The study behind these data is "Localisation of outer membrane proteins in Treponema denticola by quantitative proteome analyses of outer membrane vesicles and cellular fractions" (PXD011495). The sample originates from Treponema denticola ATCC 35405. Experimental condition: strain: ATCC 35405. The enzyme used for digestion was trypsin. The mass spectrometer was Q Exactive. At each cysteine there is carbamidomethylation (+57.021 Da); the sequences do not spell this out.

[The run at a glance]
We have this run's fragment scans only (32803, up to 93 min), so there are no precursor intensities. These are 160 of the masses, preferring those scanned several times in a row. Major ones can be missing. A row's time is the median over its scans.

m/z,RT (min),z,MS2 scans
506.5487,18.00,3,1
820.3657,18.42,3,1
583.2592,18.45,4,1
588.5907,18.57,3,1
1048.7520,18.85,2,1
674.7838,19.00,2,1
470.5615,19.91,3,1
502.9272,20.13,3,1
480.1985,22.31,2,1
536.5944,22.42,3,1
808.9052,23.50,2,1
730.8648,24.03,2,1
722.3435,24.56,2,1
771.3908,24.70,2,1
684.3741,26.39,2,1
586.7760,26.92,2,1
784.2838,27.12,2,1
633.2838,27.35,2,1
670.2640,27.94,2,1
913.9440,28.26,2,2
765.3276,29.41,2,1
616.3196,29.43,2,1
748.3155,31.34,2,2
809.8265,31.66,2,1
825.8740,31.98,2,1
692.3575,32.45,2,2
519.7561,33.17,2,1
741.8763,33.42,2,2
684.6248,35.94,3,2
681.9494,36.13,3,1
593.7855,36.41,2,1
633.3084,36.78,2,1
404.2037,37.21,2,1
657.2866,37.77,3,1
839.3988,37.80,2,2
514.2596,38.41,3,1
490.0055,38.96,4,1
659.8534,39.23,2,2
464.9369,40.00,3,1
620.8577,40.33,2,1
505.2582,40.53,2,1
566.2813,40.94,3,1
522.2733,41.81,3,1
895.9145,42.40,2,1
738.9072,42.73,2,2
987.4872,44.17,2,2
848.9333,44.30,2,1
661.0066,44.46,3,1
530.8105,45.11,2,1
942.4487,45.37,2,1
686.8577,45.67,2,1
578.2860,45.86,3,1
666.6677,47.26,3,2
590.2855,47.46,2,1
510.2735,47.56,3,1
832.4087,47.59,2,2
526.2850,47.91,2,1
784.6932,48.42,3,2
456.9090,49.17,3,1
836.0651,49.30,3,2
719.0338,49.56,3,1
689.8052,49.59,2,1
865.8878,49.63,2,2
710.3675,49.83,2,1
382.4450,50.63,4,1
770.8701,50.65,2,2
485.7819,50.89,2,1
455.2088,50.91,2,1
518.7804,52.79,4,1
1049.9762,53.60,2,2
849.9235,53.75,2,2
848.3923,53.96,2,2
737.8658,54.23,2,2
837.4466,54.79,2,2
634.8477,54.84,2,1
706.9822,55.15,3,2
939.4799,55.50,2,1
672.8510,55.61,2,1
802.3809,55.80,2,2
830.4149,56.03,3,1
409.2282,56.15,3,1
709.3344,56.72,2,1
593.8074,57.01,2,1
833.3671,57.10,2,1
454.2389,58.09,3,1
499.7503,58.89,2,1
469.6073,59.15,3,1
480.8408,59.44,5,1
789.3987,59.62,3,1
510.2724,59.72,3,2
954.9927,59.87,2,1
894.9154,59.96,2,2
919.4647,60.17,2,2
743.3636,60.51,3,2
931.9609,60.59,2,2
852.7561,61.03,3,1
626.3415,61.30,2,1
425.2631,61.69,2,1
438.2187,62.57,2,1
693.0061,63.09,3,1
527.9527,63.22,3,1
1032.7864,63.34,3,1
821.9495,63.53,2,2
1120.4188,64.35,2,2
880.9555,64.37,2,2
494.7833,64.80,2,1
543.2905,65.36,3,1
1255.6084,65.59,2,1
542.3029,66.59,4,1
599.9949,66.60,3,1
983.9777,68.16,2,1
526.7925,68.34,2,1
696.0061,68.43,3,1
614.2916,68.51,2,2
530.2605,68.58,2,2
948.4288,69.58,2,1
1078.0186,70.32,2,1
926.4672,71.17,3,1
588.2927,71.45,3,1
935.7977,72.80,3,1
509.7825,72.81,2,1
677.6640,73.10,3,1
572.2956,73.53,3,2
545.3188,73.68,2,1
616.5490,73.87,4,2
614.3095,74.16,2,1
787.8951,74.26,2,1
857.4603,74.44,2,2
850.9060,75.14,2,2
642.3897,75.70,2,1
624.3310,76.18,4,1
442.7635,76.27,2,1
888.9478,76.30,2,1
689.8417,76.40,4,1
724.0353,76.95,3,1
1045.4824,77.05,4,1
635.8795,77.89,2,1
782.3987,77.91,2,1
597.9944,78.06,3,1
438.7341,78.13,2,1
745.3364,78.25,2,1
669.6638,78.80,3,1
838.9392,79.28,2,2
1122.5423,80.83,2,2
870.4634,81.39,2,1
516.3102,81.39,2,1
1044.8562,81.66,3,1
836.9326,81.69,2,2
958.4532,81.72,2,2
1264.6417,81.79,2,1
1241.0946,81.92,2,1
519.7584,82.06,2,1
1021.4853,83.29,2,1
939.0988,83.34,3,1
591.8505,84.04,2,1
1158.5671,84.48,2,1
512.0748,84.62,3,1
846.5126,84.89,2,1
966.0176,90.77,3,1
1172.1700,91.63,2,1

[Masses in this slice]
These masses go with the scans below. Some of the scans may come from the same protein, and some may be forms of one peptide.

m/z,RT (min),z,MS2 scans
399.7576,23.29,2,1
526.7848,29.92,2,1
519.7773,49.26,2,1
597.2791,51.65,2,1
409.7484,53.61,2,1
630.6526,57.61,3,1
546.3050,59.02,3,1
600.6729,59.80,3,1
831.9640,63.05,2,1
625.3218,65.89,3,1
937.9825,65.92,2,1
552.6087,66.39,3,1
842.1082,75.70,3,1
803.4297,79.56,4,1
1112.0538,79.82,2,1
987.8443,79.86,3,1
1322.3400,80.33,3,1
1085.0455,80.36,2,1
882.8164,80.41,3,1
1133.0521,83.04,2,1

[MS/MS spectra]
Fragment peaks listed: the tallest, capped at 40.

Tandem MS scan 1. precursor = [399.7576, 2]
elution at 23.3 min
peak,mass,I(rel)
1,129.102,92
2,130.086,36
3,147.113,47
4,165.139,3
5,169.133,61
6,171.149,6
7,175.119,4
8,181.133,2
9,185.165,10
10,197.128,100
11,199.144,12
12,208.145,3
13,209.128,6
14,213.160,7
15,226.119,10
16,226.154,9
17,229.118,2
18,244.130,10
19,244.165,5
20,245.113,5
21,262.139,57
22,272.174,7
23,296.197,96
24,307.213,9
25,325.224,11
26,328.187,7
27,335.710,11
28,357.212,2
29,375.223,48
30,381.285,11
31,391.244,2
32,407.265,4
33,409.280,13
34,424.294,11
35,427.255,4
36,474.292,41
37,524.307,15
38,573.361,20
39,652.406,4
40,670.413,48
Proposed peptides: {"KPVVIDK": "99%"}
Peak labels:
ion	m/z
y1+ +K	147.113
y2+ +D	262.139
y3+ +I	375.223
y4+ +V	474.292
y5+ +V	573.361
y6+ +P	670.413
y6++	335.710
b2+ +KP	226.154
b3+ +V	325.224
b4+ +V	424.294
b6+ +ID	652.406
y1-H2O+	129.102
y1-NH3+	130.086
y2-H2O+	244.130
y2-NH3+	245.113
y3-H2O+	357.212
b2-H2O+	208.145
b2-NH3+	209.128
b3-H2O+	307.213
b4-NH3+	407.265
parent-NH3++	391.244
int PV-CO	169.133
int VV-CO	171.149
int VI-CO	185.165
int PV	197.128
int VV	199.144
int VI	213.160
int ID	229.118
int PVV	296.197
int VID	328.187
int PVVI	409.280
int VVID	427.255
int PVVID	524.307

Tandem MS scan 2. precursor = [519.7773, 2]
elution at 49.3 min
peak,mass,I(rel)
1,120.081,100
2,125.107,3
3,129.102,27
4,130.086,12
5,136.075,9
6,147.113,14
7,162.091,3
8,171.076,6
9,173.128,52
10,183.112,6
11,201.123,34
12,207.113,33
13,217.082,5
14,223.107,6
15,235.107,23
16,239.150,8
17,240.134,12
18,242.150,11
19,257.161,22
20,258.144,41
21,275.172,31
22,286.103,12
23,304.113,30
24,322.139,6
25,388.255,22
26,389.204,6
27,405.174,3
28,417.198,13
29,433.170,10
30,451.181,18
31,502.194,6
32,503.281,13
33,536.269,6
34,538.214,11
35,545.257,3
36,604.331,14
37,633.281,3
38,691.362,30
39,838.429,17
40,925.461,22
Proposed peptides: {"ISFSTDIQK": "99%"}
Peak labels:
ion	m/z
y1+ +K	147.113
y2+ +Q	275.172
y3+ +I	388.255
y4+ +D	503.281
y5+ +T	604.331
y6+ +S	691.362
y7+ +F	838.429
y8+ +S	925.461
b2+ +IS	201.123
b5+ +FST	536.269
y1-H2O+	129.102
y1-NH3+	130.086
y2-H2O+	257.161
y2-NH3+	258.144
b2-H2O+	183.112
b6-H2O+	633.281
a2+	173.128
int SF-CO	207.113
int TD	217.082
int SF	235.107
int IQ	242.150
int STD-H2O	286.103
int STD	304.113
int SFS	322.139
int STDI	417.198
int FSTD	451.181
imm(F)	120.081

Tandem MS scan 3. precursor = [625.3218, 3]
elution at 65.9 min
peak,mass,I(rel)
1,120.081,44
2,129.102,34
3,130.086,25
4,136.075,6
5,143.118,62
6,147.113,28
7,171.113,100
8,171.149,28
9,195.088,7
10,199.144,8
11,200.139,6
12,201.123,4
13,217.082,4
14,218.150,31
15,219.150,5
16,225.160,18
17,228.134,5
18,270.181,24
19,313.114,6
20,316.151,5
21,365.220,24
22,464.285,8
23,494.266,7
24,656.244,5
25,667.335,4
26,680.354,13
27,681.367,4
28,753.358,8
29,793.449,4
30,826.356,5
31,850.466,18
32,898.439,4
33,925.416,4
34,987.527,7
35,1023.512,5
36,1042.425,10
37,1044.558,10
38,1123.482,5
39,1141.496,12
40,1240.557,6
Proposed peptides: {"VAVVGDGTMGHGISEVFAK": "99%"}
Peak labels:
ion	m/z
y1+ +K	147.113
y2+ +A	218.150
y3+ +F	365.220
y4+ +V	464.285
y6+ +SE	680.354
y7+ +I	793.449
y8+ +G	850.466
y9+ +H	987.527
y9++	494.266
y10+ +G	1044.558
y13++ +GTM	667.335
y15++ +GD	753.358
b2+ +VA	171.113
b3+ +V	270.181
y1-H2O+	129.102
y1-NH3+	130.086
y2-H2O+	200.139
y2-NH3+	201.123
a2+	143.118
int VV-CO	171.149
int GH	195.088
int VV	199.144
int SE	217.082
int SEV	316.151
imm(F)	120.081

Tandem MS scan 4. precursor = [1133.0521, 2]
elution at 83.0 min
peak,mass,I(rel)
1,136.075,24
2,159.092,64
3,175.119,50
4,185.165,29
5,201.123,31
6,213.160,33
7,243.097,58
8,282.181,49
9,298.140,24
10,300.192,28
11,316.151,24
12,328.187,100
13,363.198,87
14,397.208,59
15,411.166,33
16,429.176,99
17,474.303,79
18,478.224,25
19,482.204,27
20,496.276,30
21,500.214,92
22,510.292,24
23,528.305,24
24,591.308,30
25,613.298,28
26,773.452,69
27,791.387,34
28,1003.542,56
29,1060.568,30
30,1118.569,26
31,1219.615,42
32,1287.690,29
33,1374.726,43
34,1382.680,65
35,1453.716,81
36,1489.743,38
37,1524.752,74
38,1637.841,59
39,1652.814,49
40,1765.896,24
Proposed peptides: {"[Acetyl]-EAWALYDSGVATADAIDSIVR": "90%"}
Peak labels:
ion	m/z
y1+ +R	175.119
y4+ +SIV	474.303
y7+ +AID	773.452
y10+ +TAD	1060.568
y13+ +GVA	1287.690
y14+ +S	1374.726
y15+ +D	1489.743
y16+ +Y	1652.814
y17+ +L	1765.896
b2+ +[Acetyl]-EA	243.097
b3+ +W	429.176
b4+ +A	500.214
b5+ +L	613.298
b3-H2O+	411.166
b4-H2O+	482.204
int IV-CO	185.165
int SI	201.123
int IV	213.160
int SIV-H2O	282.181
int IDS-H2O	298.140
int SIV	300.192
int IDS	316.151
imm(Y)	136.075
imm(W)	159.092

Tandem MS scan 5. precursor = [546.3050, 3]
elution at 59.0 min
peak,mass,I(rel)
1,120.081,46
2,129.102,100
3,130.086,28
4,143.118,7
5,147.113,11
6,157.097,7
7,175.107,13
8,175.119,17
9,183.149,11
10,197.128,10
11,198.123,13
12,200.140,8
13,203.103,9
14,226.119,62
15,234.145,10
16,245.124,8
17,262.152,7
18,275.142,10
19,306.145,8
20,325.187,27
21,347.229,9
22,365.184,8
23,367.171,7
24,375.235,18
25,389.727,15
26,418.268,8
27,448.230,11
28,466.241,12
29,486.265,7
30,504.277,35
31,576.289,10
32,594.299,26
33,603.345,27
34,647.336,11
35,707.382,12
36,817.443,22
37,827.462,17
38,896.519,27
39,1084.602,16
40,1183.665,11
Proposed peptides: {"AGHTVQIIGLNDASLK": "99%"}
Peak labels:
ion	m/z
y1+ +K	147.113
y3+ +SL	347.229
y4+ +A	418.268
y6+ +ND	647.336
y8+ +GL	817.443
b4+	367.171
b5+ +V	466.241
b6+ +Q	594.299
b7+ +I	707.382
y1-H2O+	129.102
y1-NH3+	130.086
b5-H2O+	448.230
b6-H2O+	576.289

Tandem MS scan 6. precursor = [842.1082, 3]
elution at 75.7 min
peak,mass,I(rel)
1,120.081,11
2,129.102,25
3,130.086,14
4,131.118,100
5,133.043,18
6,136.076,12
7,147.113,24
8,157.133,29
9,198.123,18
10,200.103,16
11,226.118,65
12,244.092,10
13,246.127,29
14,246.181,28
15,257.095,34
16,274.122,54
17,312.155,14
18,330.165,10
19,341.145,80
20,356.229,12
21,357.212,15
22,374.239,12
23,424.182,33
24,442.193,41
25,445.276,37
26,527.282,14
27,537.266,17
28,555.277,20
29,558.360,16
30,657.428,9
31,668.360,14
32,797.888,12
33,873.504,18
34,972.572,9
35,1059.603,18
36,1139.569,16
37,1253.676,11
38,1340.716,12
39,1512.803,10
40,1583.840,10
Proposed peptides: {"ICPQDTILATASGHSVSEVIAQVK": "99%"}
Peak labels:
ion	m/z
y1+ +K	147.113
y2+ +V	246.181
y3+ +Q	374.239
y4+ +A	445.276
y5+ +I	558.360
y6+ +V	657.428
y8+ +SE	873.504
y9+ +V	972.572
y10+ +S	1059.603
y12+ +GH	1253.676
y13+ +S	1340.716
y15+ +TA	1512.803
y16+ +A	1583.840
b2+ +IC	274.122
y1-H2O+	129.102
y1-NH3+	130.086
y3-H2O+	356.229
y3-NH3+	357.212
a2+	246.127
int DTI-H2O	312.155
int DTI	330.165
int PQD	341.145
int PQDT	442.193
int PQDTI	555.277
int PQDTIL	668.360
imm(C(cam))	133.043

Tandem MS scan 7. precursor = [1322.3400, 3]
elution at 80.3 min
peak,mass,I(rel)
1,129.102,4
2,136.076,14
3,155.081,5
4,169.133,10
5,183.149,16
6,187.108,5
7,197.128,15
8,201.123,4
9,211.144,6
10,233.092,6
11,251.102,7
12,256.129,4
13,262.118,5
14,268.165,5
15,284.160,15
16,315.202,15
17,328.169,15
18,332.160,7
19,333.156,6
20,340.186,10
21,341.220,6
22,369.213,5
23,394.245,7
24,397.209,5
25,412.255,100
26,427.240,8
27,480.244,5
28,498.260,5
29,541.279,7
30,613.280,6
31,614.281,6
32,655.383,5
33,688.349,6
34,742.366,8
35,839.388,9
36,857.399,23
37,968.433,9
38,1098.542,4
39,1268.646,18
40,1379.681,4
Proposed peptides: {"YSVTGPIESADVAGLPVMVNFAAYLQPSLSNDKDPPAK at M+3": "60%", "anything else": "40%"}
Peak labels:
ion	m/z
y3+ +PAK	315.202
y4+ +P	412.255
y6+ +KD	655.383
y12+	1268.646
b2+ +YS	251.102
y1-H2O+	129.102
y2-NH3+	201.123
y4-H2O+	394.245
y13-NH3+	1379.681
b2-H2O+	233.092
b3-H2O+	332.160
int GP	155.081
int PV-CO	169.133
int PI-CO	183.149
int SV	187.108
int PV	197.128
int PI	211.144
int TGP	256.129
int NF	262.118
int GPI	268.165
int PVM	328.169
int NFA	333.156
int PIE	340.186
int VAGL	341.220
int TGPI	369.213
int GPIE	397.209
int PVMV	427.240
int PVMVN	541.279
int PIESAD	613.280
int PSLSND	614.281
int PVMVNF	688.349
imm(Y)	136.076

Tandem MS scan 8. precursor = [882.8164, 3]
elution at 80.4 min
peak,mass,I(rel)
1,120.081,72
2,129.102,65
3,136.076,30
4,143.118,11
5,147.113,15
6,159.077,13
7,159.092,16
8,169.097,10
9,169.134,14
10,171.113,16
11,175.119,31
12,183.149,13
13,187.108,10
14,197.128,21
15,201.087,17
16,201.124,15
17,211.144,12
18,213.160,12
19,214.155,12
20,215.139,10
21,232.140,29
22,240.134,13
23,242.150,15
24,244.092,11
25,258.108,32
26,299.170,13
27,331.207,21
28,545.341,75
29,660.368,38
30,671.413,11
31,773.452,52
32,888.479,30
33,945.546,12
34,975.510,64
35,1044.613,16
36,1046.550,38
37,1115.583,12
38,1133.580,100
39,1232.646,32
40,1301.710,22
Proposed peptides: {"IKLSLNEFVAEGLVSASDIDTIVGR": "98%"}
Peak labels:
ion	m/z
y1+ +R	175.119
y2+ +G	232.140
y3+ +V	331.207
y5+ +TI	545.341
y6+ +D	660.368
y7+ +I	773.452
y8+ +D	888.479
y9+ +S	975.510
y10+ +A	1046.550
y11+ +S	1133.580
y12+ +V	1232.646
b8+	945.546
b9+ +V	1044.613
b12+ +AEG	1301.710
b3-H2O++	169.134
int VA-CO	143.118
int SA	159.077
int VS-H2O	169.097
int VA	171.113
int VS	187.108
int TI-H2O	197.128
int AE	201.087
int LS	201.124
int LV	213.160
int TI	215.139
int NE	244.092
int AEG	258.108
imm(F)	120.081

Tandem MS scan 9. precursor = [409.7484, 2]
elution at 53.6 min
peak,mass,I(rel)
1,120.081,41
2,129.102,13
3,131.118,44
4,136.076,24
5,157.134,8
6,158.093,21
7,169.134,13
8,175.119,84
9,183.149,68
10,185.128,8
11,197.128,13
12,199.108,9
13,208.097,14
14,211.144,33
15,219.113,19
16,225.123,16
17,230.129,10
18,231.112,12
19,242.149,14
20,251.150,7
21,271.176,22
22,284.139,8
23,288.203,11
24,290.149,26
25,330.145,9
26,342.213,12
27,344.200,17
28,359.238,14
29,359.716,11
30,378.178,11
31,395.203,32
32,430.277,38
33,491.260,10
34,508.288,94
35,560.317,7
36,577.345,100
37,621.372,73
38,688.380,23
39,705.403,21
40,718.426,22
Proposed peptides: {"IQFAALR": "99%"}
Peak labels:
ion	m/z
y1+ +R	175.119
y2+ +L	288.203
y3+ +A	359.238
y4+ +A	430.277
y5+ +F	577.345
y6+ +Q	705.403
b2+ +IQ	242.149
y1-NH3+	158.093
y2-NH3+	271.176
y3-NH3+	342.213
y5-NH3+	560.317
y6-NH3+	688.380
b2-NH3+	225.123
int AL-CO	157.134
int AL	185.128
int FA	219.113
int FAA	290.149
imm(F)	120.081

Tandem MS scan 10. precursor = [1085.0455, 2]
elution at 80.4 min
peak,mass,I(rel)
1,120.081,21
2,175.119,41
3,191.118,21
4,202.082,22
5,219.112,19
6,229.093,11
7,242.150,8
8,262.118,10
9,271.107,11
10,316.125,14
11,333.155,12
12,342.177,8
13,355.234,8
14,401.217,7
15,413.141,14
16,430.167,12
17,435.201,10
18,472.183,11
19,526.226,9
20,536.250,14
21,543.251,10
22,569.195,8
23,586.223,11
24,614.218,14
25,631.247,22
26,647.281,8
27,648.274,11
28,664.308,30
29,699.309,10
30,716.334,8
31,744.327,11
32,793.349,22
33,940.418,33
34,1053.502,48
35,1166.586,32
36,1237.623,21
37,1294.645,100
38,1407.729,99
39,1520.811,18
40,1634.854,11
Proposed peptides: no reliable match

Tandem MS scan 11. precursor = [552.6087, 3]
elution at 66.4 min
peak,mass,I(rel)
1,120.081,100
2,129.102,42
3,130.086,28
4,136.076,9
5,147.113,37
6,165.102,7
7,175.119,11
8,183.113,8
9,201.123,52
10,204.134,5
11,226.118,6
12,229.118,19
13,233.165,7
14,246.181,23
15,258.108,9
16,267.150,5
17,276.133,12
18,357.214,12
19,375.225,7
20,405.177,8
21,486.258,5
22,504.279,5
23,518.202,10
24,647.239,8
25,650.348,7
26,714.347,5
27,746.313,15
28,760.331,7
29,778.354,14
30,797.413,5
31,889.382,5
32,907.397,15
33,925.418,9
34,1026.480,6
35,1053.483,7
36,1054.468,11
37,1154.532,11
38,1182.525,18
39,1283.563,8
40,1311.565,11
Proposed peptides: {"VEMDRDIFFQEVK": "99%"}
Peak labels:
ion	m/z
y1+ +K	147.113
y2+ +V	246.181
y3+ +E	375.225
y5+ +FQ	650.348
y6+ +F	797.413
y11++	714.347
b2+ +VE	229.118
b6+	746.313
y1-H2O+	129.102
y1-NH3+	130.086
y3-H2O+	357.214
y4-NH3+	486.258
a2+	201.123
int QE	258.108
int FQ	276.133
int FQE	405.177
int MDRD	518.202
imm(F)	120.081

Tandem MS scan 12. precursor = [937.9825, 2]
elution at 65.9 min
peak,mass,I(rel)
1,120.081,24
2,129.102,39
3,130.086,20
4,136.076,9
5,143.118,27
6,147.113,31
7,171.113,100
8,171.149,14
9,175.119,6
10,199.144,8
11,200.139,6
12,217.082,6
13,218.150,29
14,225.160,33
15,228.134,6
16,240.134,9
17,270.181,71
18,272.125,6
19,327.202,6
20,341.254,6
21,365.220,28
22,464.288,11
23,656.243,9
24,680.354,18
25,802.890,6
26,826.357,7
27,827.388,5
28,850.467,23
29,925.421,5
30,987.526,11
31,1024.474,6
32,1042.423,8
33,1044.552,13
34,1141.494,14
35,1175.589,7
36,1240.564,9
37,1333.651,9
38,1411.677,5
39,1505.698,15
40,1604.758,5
Proposed peptides: {"VAVVGDGTMGHGISEVFAK at M+1": "99%"}
Peak labels:
ion	m/z
y1+ +K	147.113
y2+ +A	218.150
y3+ +F	365.220
y4+ +V	464.288
y6+ +SE	680.354
y8+ +GI	850.467
y9+ +H	987.526
y10+ +G	1044.552
y11+ +M	1175.589
y13+ +GT	1333.651
y15+ +GD	1505.698
y16+ +V	1604.758
y16++	802.890
b2+ +VA	171.113
b3+ +V	270.181
b11+	1024.474
y1-H2O+	129.102
y1-NH3+	130.086
y2-H2O+	200.139
a2+	143.118
int VV-CO	171.149
int VV	199.144
int SE	217.082
int VGD	272.125
int AVVG	327.202
imm(F)	120.081

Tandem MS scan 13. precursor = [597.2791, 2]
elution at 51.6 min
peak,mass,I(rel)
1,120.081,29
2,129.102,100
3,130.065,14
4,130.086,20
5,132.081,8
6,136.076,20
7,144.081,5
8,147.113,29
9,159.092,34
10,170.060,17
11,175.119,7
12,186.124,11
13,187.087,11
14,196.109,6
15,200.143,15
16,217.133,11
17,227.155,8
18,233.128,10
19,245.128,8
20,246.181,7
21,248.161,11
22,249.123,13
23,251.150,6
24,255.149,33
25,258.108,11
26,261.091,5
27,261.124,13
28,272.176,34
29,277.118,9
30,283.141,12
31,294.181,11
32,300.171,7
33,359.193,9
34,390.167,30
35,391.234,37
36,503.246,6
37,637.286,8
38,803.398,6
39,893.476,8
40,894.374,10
Proposed peptides: {"WLAADMEETK": "90%"}
Peak labels:
ion	m/z
y1+ +K	147.113
y2+ +T	248.161
y5+ +MEE	637.286
b2+ +WL	300.171
y1-H2O+	129.102
y1-NH3+	130.086
y3-H2O+	359.193
a2+	272.176
int AAD	258.108
imm(W)	159.092

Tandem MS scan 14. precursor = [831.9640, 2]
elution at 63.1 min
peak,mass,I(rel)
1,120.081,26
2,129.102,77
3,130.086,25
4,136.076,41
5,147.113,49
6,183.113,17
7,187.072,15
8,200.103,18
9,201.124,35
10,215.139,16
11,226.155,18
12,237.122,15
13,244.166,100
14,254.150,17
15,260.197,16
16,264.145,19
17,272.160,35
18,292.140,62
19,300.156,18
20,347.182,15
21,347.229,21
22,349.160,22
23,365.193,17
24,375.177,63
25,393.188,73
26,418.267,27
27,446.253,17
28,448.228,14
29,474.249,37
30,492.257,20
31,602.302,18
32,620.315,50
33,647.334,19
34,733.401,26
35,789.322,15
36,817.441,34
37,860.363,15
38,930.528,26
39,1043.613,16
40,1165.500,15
Against scan 5, the neutral mass is about 26.02 Da heavier. Shared peaks include scan 5's y1+, y3+, y4+, y6+ and y8+. Moved by the same mass: scan 5's b4+ to 393.188, b5+ to 492.257, b6+ to 620.315, b7+ to 733.401.
Proposed peptides: {"[Delta:H(2)C(2)]-AGHTVQIIGLNDASLK": "90%"}
Peak labels:
ion	m/z
y1+ +K	147.113
y2+ +L	260.197
y3+ +S	347.229
y4+ +A	418.267
y6+ +ND	647.334
y8+ +GL	817.441
y9+ +I	930.528
y10+ +I	1043.613
b3+ +[Delta:H(2)C(2)]-AGH	292.140
b4+ +T	393.188
b5+ +V	492.257
b6+ +Q	620.315
b7+ +I	733.401
y1-H2O+	129.102
y1-NH3+	130.086
b4-H2O+	375.177
b5-H2O+	474.249
b6-H2O+	602.302
a3+	264.145
a4+	365.193
int TV-H2O	183.113
int DA	187.072
int TV	201.124
int ASL-H2O	254.150
int ASL	272.160

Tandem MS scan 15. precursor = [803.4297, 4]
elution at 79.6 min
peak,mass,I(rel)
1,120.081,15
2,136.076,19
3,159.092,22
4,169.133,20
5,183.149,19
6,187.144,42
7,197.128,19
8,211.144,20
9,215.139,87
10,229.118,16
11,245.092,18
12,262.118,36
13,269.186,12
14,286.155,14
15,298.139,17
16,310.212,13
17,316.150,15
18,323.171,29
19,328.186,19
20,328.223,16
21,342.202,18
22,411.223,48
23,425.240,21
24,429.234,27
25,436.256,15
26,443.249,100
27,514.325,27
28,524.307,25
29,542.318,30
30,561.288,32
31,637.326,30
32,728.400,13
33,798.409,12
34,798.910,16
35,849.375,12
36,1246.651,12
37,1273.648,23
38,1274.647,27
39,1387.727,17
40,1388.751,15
Proposed peptides: {"DRVIATHFWFPPQLLPLVEVCGAPETSK at M+3": "60%", "anything else": "40%"}
Peak labels:
ion	m/z
y5+	561.288
y8+ +CGA	849.375
b10+	1273.648
b10++	637.326
b13++ +PPQ	798.409
imm(F)	120.081
b13++ M+1	798.910
b10+ M+1	1274.647

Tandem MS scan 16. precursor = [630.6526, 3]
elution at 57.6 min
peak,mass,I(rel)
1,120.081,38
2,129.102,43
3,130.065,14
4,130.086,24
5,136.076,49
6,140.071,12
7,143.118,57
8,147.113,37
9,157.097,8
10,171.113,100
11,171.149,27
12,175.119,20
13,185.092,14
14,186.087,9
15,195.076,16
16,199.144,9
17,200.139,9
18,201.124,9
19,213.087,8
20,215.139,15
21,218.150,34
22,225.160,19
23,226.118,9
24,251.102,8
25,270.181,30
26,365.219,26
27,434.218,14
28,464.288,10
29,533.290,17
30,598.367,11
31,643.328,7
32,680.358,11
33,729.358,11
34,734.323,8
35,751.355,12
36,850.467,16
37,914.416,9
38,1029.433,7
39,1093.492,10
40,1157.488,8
Compared with scan 3, this peptide measures about 15.99 Da heavier. Shared peaks include that scan's b2+, b3+, y1+, y2+, y3+, y4+, y6+ and y8+.
Proposed peptides: {"VAVVGDGTM[Oxidation]GHGISEVFAK": "90%"}
Peak labels:
ion	m/z
y1+ +K	147.113
y2+ +A	218.150
y3+ +F	365.219
y4+ +V	464.288
y6+ +SE	680.358
y8+ +GI	850.467
b2+ +VA	171.113
b3+ +V	270.181
y1-H2O+	129.102
y1-NH3+	130.086
y2-H2O+	200.139
y2-NH3+	201.124
a2+	143.118
int VG	157.097
int VV-CO	171.149
int VV	199.144
imm(F)	120.081

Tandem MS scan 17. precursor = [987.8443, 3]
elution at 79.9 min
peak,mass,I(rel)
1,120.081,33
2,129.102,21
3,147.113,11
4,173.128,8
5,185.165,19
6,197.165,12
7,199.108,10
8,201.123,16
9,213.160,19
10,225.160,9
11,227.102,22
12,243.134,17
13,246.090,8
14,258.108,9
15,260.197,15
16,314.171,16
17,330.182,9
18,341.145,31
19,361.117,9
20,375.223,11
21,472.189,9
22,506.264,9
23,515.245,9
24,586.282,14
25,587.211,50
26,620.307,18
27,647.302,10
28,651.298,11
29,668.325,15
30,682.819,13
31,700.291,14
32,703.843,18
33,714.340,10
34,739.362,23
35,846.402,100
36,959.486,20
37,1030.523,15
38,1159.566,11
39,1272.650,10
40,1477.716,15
Proposed peptides: {"ISFSTDIQKAEDAAIVIEALPENMDLK": "99%"}
Peak labels:
ion	m/z
y1+ +K	147.113
y2+ +L	260.197
y3+ +D	375.223
y4+ +M	506.264
y5+ +N	620.307
y7+ +PE	846.402
y8+ +L	959.486
y9+ +A	1030.523
y10+ +E	1159.566
y11+ +I	1272.650
b2+ +IS	201.123
b6+	651.298
b12++	668.325
b13++ +A	703.843
b14+ +A	1477.716
b14++	739.362
y1-H2O+	129.102
b3-H2O+	330.182
a2+	173.128
int IV-CO	185.165
int PE-CO	199.108
int IV	213.160
int PE	227.102
int IE	243.134
int NM	246.090
int DAA	258.108
int IEA	314.171
int PEN	341.145
int NMD	361.117
int PENM	472.189
int PENMD	587.211
imm(F)	120.081

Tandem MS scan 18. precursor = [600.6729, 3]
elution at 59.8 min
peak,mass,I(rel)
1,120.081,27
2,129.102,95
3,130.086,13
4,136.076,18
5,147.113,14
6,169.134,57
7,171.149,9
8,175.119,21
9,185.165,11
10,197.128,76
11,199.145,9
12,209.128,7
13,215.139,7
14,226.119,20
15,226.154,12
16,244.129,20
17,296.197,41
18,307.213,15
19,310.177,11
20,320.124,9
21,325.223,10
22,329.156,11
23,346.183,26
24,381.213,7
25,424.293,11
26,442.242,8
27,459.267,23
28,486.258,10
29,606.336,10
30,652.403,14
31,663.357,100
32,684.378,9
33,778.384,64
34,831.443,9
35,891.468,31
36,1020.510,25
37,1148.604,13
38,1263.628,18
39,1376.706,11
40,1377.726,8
Against scan 1, the neutral mass is about 1001.50 Da heavier. The peaks in common include scan 1's b2+, b3+, b4+ and b6+. Moved by the same mass: that scan's y1+ to 1148.604 (y10+ here), y2+ to 1263.628 (y11+ here), y3+ to 1376.706 (y12+ here).
Proposed peptides: {"KPVVIDKEIDGFIGNR": "99%"}
Peak labels:
ion	m/z
y1+ +R	175.119
y3+ +GN	346.183
y4+ +I	459.267
y5+ +F	606.336
y6+ +G	663.357
y7+ +D	778.384
y8+ +I	891.468
y9+ +E	1020.510
y10+ +K	1148.604
y11+ +D	1263.628
y12+ +I	1376.706
b2+ +KP	226.154
b3+ +V	325.223
b4+ +V	424.293
b6+ +ID	652.403
y3-NH3+	329.156
y4-NH3+	442.242
b2-NH3+	209.128
b3-H2O+	307.213
int PV-CO	169.134
int VV-CO	171.149
int PV	197.128
int VV	199.145
int DK	244.129
int PVV	296.197
int DGF	320.124
int IDKE	486.258
imm(F)	120.081

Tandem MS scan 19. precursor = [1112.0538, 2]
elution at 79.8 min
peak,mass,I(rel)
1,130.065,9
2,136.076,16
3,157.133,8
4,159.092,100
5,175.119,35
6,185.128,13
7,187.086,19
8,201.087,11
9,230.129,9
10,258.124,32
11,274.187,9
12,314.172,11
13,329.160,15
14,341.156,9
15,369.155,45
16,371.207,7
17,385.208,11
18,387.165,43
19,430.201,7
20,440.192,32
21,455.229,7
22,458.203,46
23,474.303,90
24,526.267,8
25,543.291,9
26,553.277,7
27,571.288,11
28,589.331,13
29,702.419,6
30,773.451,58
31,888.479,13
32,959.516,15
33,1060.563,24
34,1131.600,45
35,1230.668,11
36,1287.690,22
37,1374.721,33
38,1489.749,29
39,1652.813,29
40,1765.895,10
Against scan 4, the neutral mass is about 42.00 Da lighter. Shared peaks include that scan's y4+, y7+, y10+, y13+, y14+, y15+, y16+ and y17+. Moved by the same mass: scan 4's b5+ to 571.288.
Proposed peptides: {"EAWALYDSGVATADAIDSIVR": "99%"}
Peak labels:
ion	m/z
y1+ +R	175.119
y2+ +V	274.187
y4+ +SI	474.303
y5+ +D	589.331
y6+ +I	702.419
y7+ +A	773.451
y8+ +D	888.479
y9+ +A	959.516
y10+ +T	1060.563
y11+ +A	1131.600
y12+ +V	1230.668
y13+ +G	1287.690
y14+ +S	1374.721
y15+ +D	1489.749
y16+ +Y	1652.813
y17+ +L	1765.895
b2+ +EA	201.087
b3+ +W	387.165
b4+ +A	458.203
b5+ +L	571.288
b3-H2O+	369.155
b4-H2O+	440.192
b5-H2O+	553.277
a5+	543.291
int AL-CO	157.133
int AL	185.128
int AW-CO	230.129
int AW	258.124
int AWA	329.160
int WAL	371.207
imm(Y)	136.076
imm(W)	159.092

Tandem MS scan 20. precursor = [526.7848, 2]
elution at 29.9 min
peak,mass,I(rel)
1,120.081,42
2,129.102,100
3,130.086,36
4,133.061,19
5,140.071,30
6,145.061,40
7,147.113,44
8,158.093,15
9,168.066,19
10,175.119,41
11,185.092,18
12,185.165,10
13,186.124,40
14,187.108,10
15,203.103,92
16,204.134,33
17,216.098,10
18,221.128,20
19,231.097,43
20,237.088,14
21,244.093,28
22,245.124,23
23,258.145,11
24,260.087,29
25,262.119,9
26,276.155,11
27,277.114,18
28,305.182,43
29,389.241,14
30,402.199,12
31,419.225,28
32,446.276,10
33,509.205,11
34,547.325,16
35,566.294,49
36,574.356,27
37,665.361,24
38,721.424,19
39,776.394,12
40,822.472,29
Proposed peptides: {"TETFGKLEK": "99%"}
Peak labels:
ion	m/z
y1+ +K	147.113
y2+ +E	276.155
y3+ +L	389.241
y5+ +GK	574.356
y6+ +F	721.424
y7+ +T	822.472
b2+ +TE	231.097
y1-H2O+	129.102
y1-NH3+	130.086
y2-H2O+	258.145
a2+	203.103
int FGKL	446.276
imm(F)	120.081

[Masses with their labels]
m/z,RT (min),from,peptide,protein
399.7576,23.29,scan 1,KPVVIDK,L-gulonate 3-dehydrogenase (Q73Q34)
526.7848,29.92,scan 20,TETFGKLEK,L-gulonate 3-dehydrogenase (Q73Q34)
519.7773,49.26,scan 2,ISFSTDIQK,L-gulonate 3-dehydrogenase (Q73Q34)
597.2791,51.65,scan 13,WLAADMEETK,L-gulonate 3-dehydrogenase (Q73Q34)
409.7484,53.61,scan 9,IQFAALR,L-gulonate 3-dehydrogenase (Q73Q34)
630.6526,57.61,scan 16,VAVVGDGTM[Oxidation]GHGISEVFAK,L-gulonate 3-dehydrogenase (Q73Q34)
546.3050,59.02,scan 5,AGHTVQIIGLNDASLK,L-gulonate 3-dehydrogenase (Q73Q34)
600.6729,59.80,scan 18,KPVVIDKEIDGFIGNR,L-gulonate 3-dehydrogenase (Q73Q34)
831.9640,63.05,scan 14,[Delta:H(2)C(2)]-AGHTVQIIGLNDASLK,L-gulonate 3-dehydrogenase (Q73Q34)
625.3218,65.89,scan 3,VAVVGDGTMGHGISEVFAK,L-gulonate 3-dehydrogenase (Q73Q34)
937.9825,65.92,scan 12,VAVVGDGTMGHGISEVFAK at M+1,L-gulonate 3-dehydrogenase (Q73Q34)
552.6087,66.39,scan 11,VEMDRDIFFQEVK,Cyclic nucleotide binding domain protein (Q73N58)
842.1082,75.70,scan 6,ICPQDTILATASGHSVSEVIAQVK,L-gulonate 3-dehydrogenase (Q73Q34)
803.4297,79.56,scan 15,DRVIATHFWFPPQLLPLVEVCGAPETSK at M+3 (uncertain),"L-gulonate 3-dehydrogenase (Q73Q34), if the peptide is right"
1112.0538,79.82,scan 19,EAWALYDSGVATADAIDSIVR,L-gulonate 3-dehydrogenase (Q73Q34)
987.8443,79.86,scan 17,ISFSTDIQKAEDAAIVIEALPENMDLK,L-gulonate 3-dehydrogenase (Q73Q34)
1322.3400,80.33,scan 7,YSVTGPIESADVAGLPVMVNFAAYLQPSLSNDKDPPAK at M+3 (uncertain),"L-gulonate 3-dehydrogenase (Q73Q34), if the peptide is right"
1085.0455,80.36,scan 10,no label,-
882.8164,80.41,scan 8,IKLSLNEFVAEGLVSASDIDTIVGR,L-gulonate 3-dehydrogenase (Q73Q34)
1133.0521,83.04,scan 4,[Acetyl]-EAWALYDSGVATADAIDSIVR,L-gulonate 3-dehydrogenase (Q73Q34)

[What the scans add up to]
- Scans 1, 2, 3, 4, 5, 6, 8, 9, 12, 13, 14, 16, 17, 18, 19 and 20: 12 peptides of L-gulonate 3-dehydrogenase (TDE_0610, Q73Q34). These scans cover residues 10-44, 50-134, 180-223 and 300-309 of its 309 residues. Scans 7 and 15 may belong here too.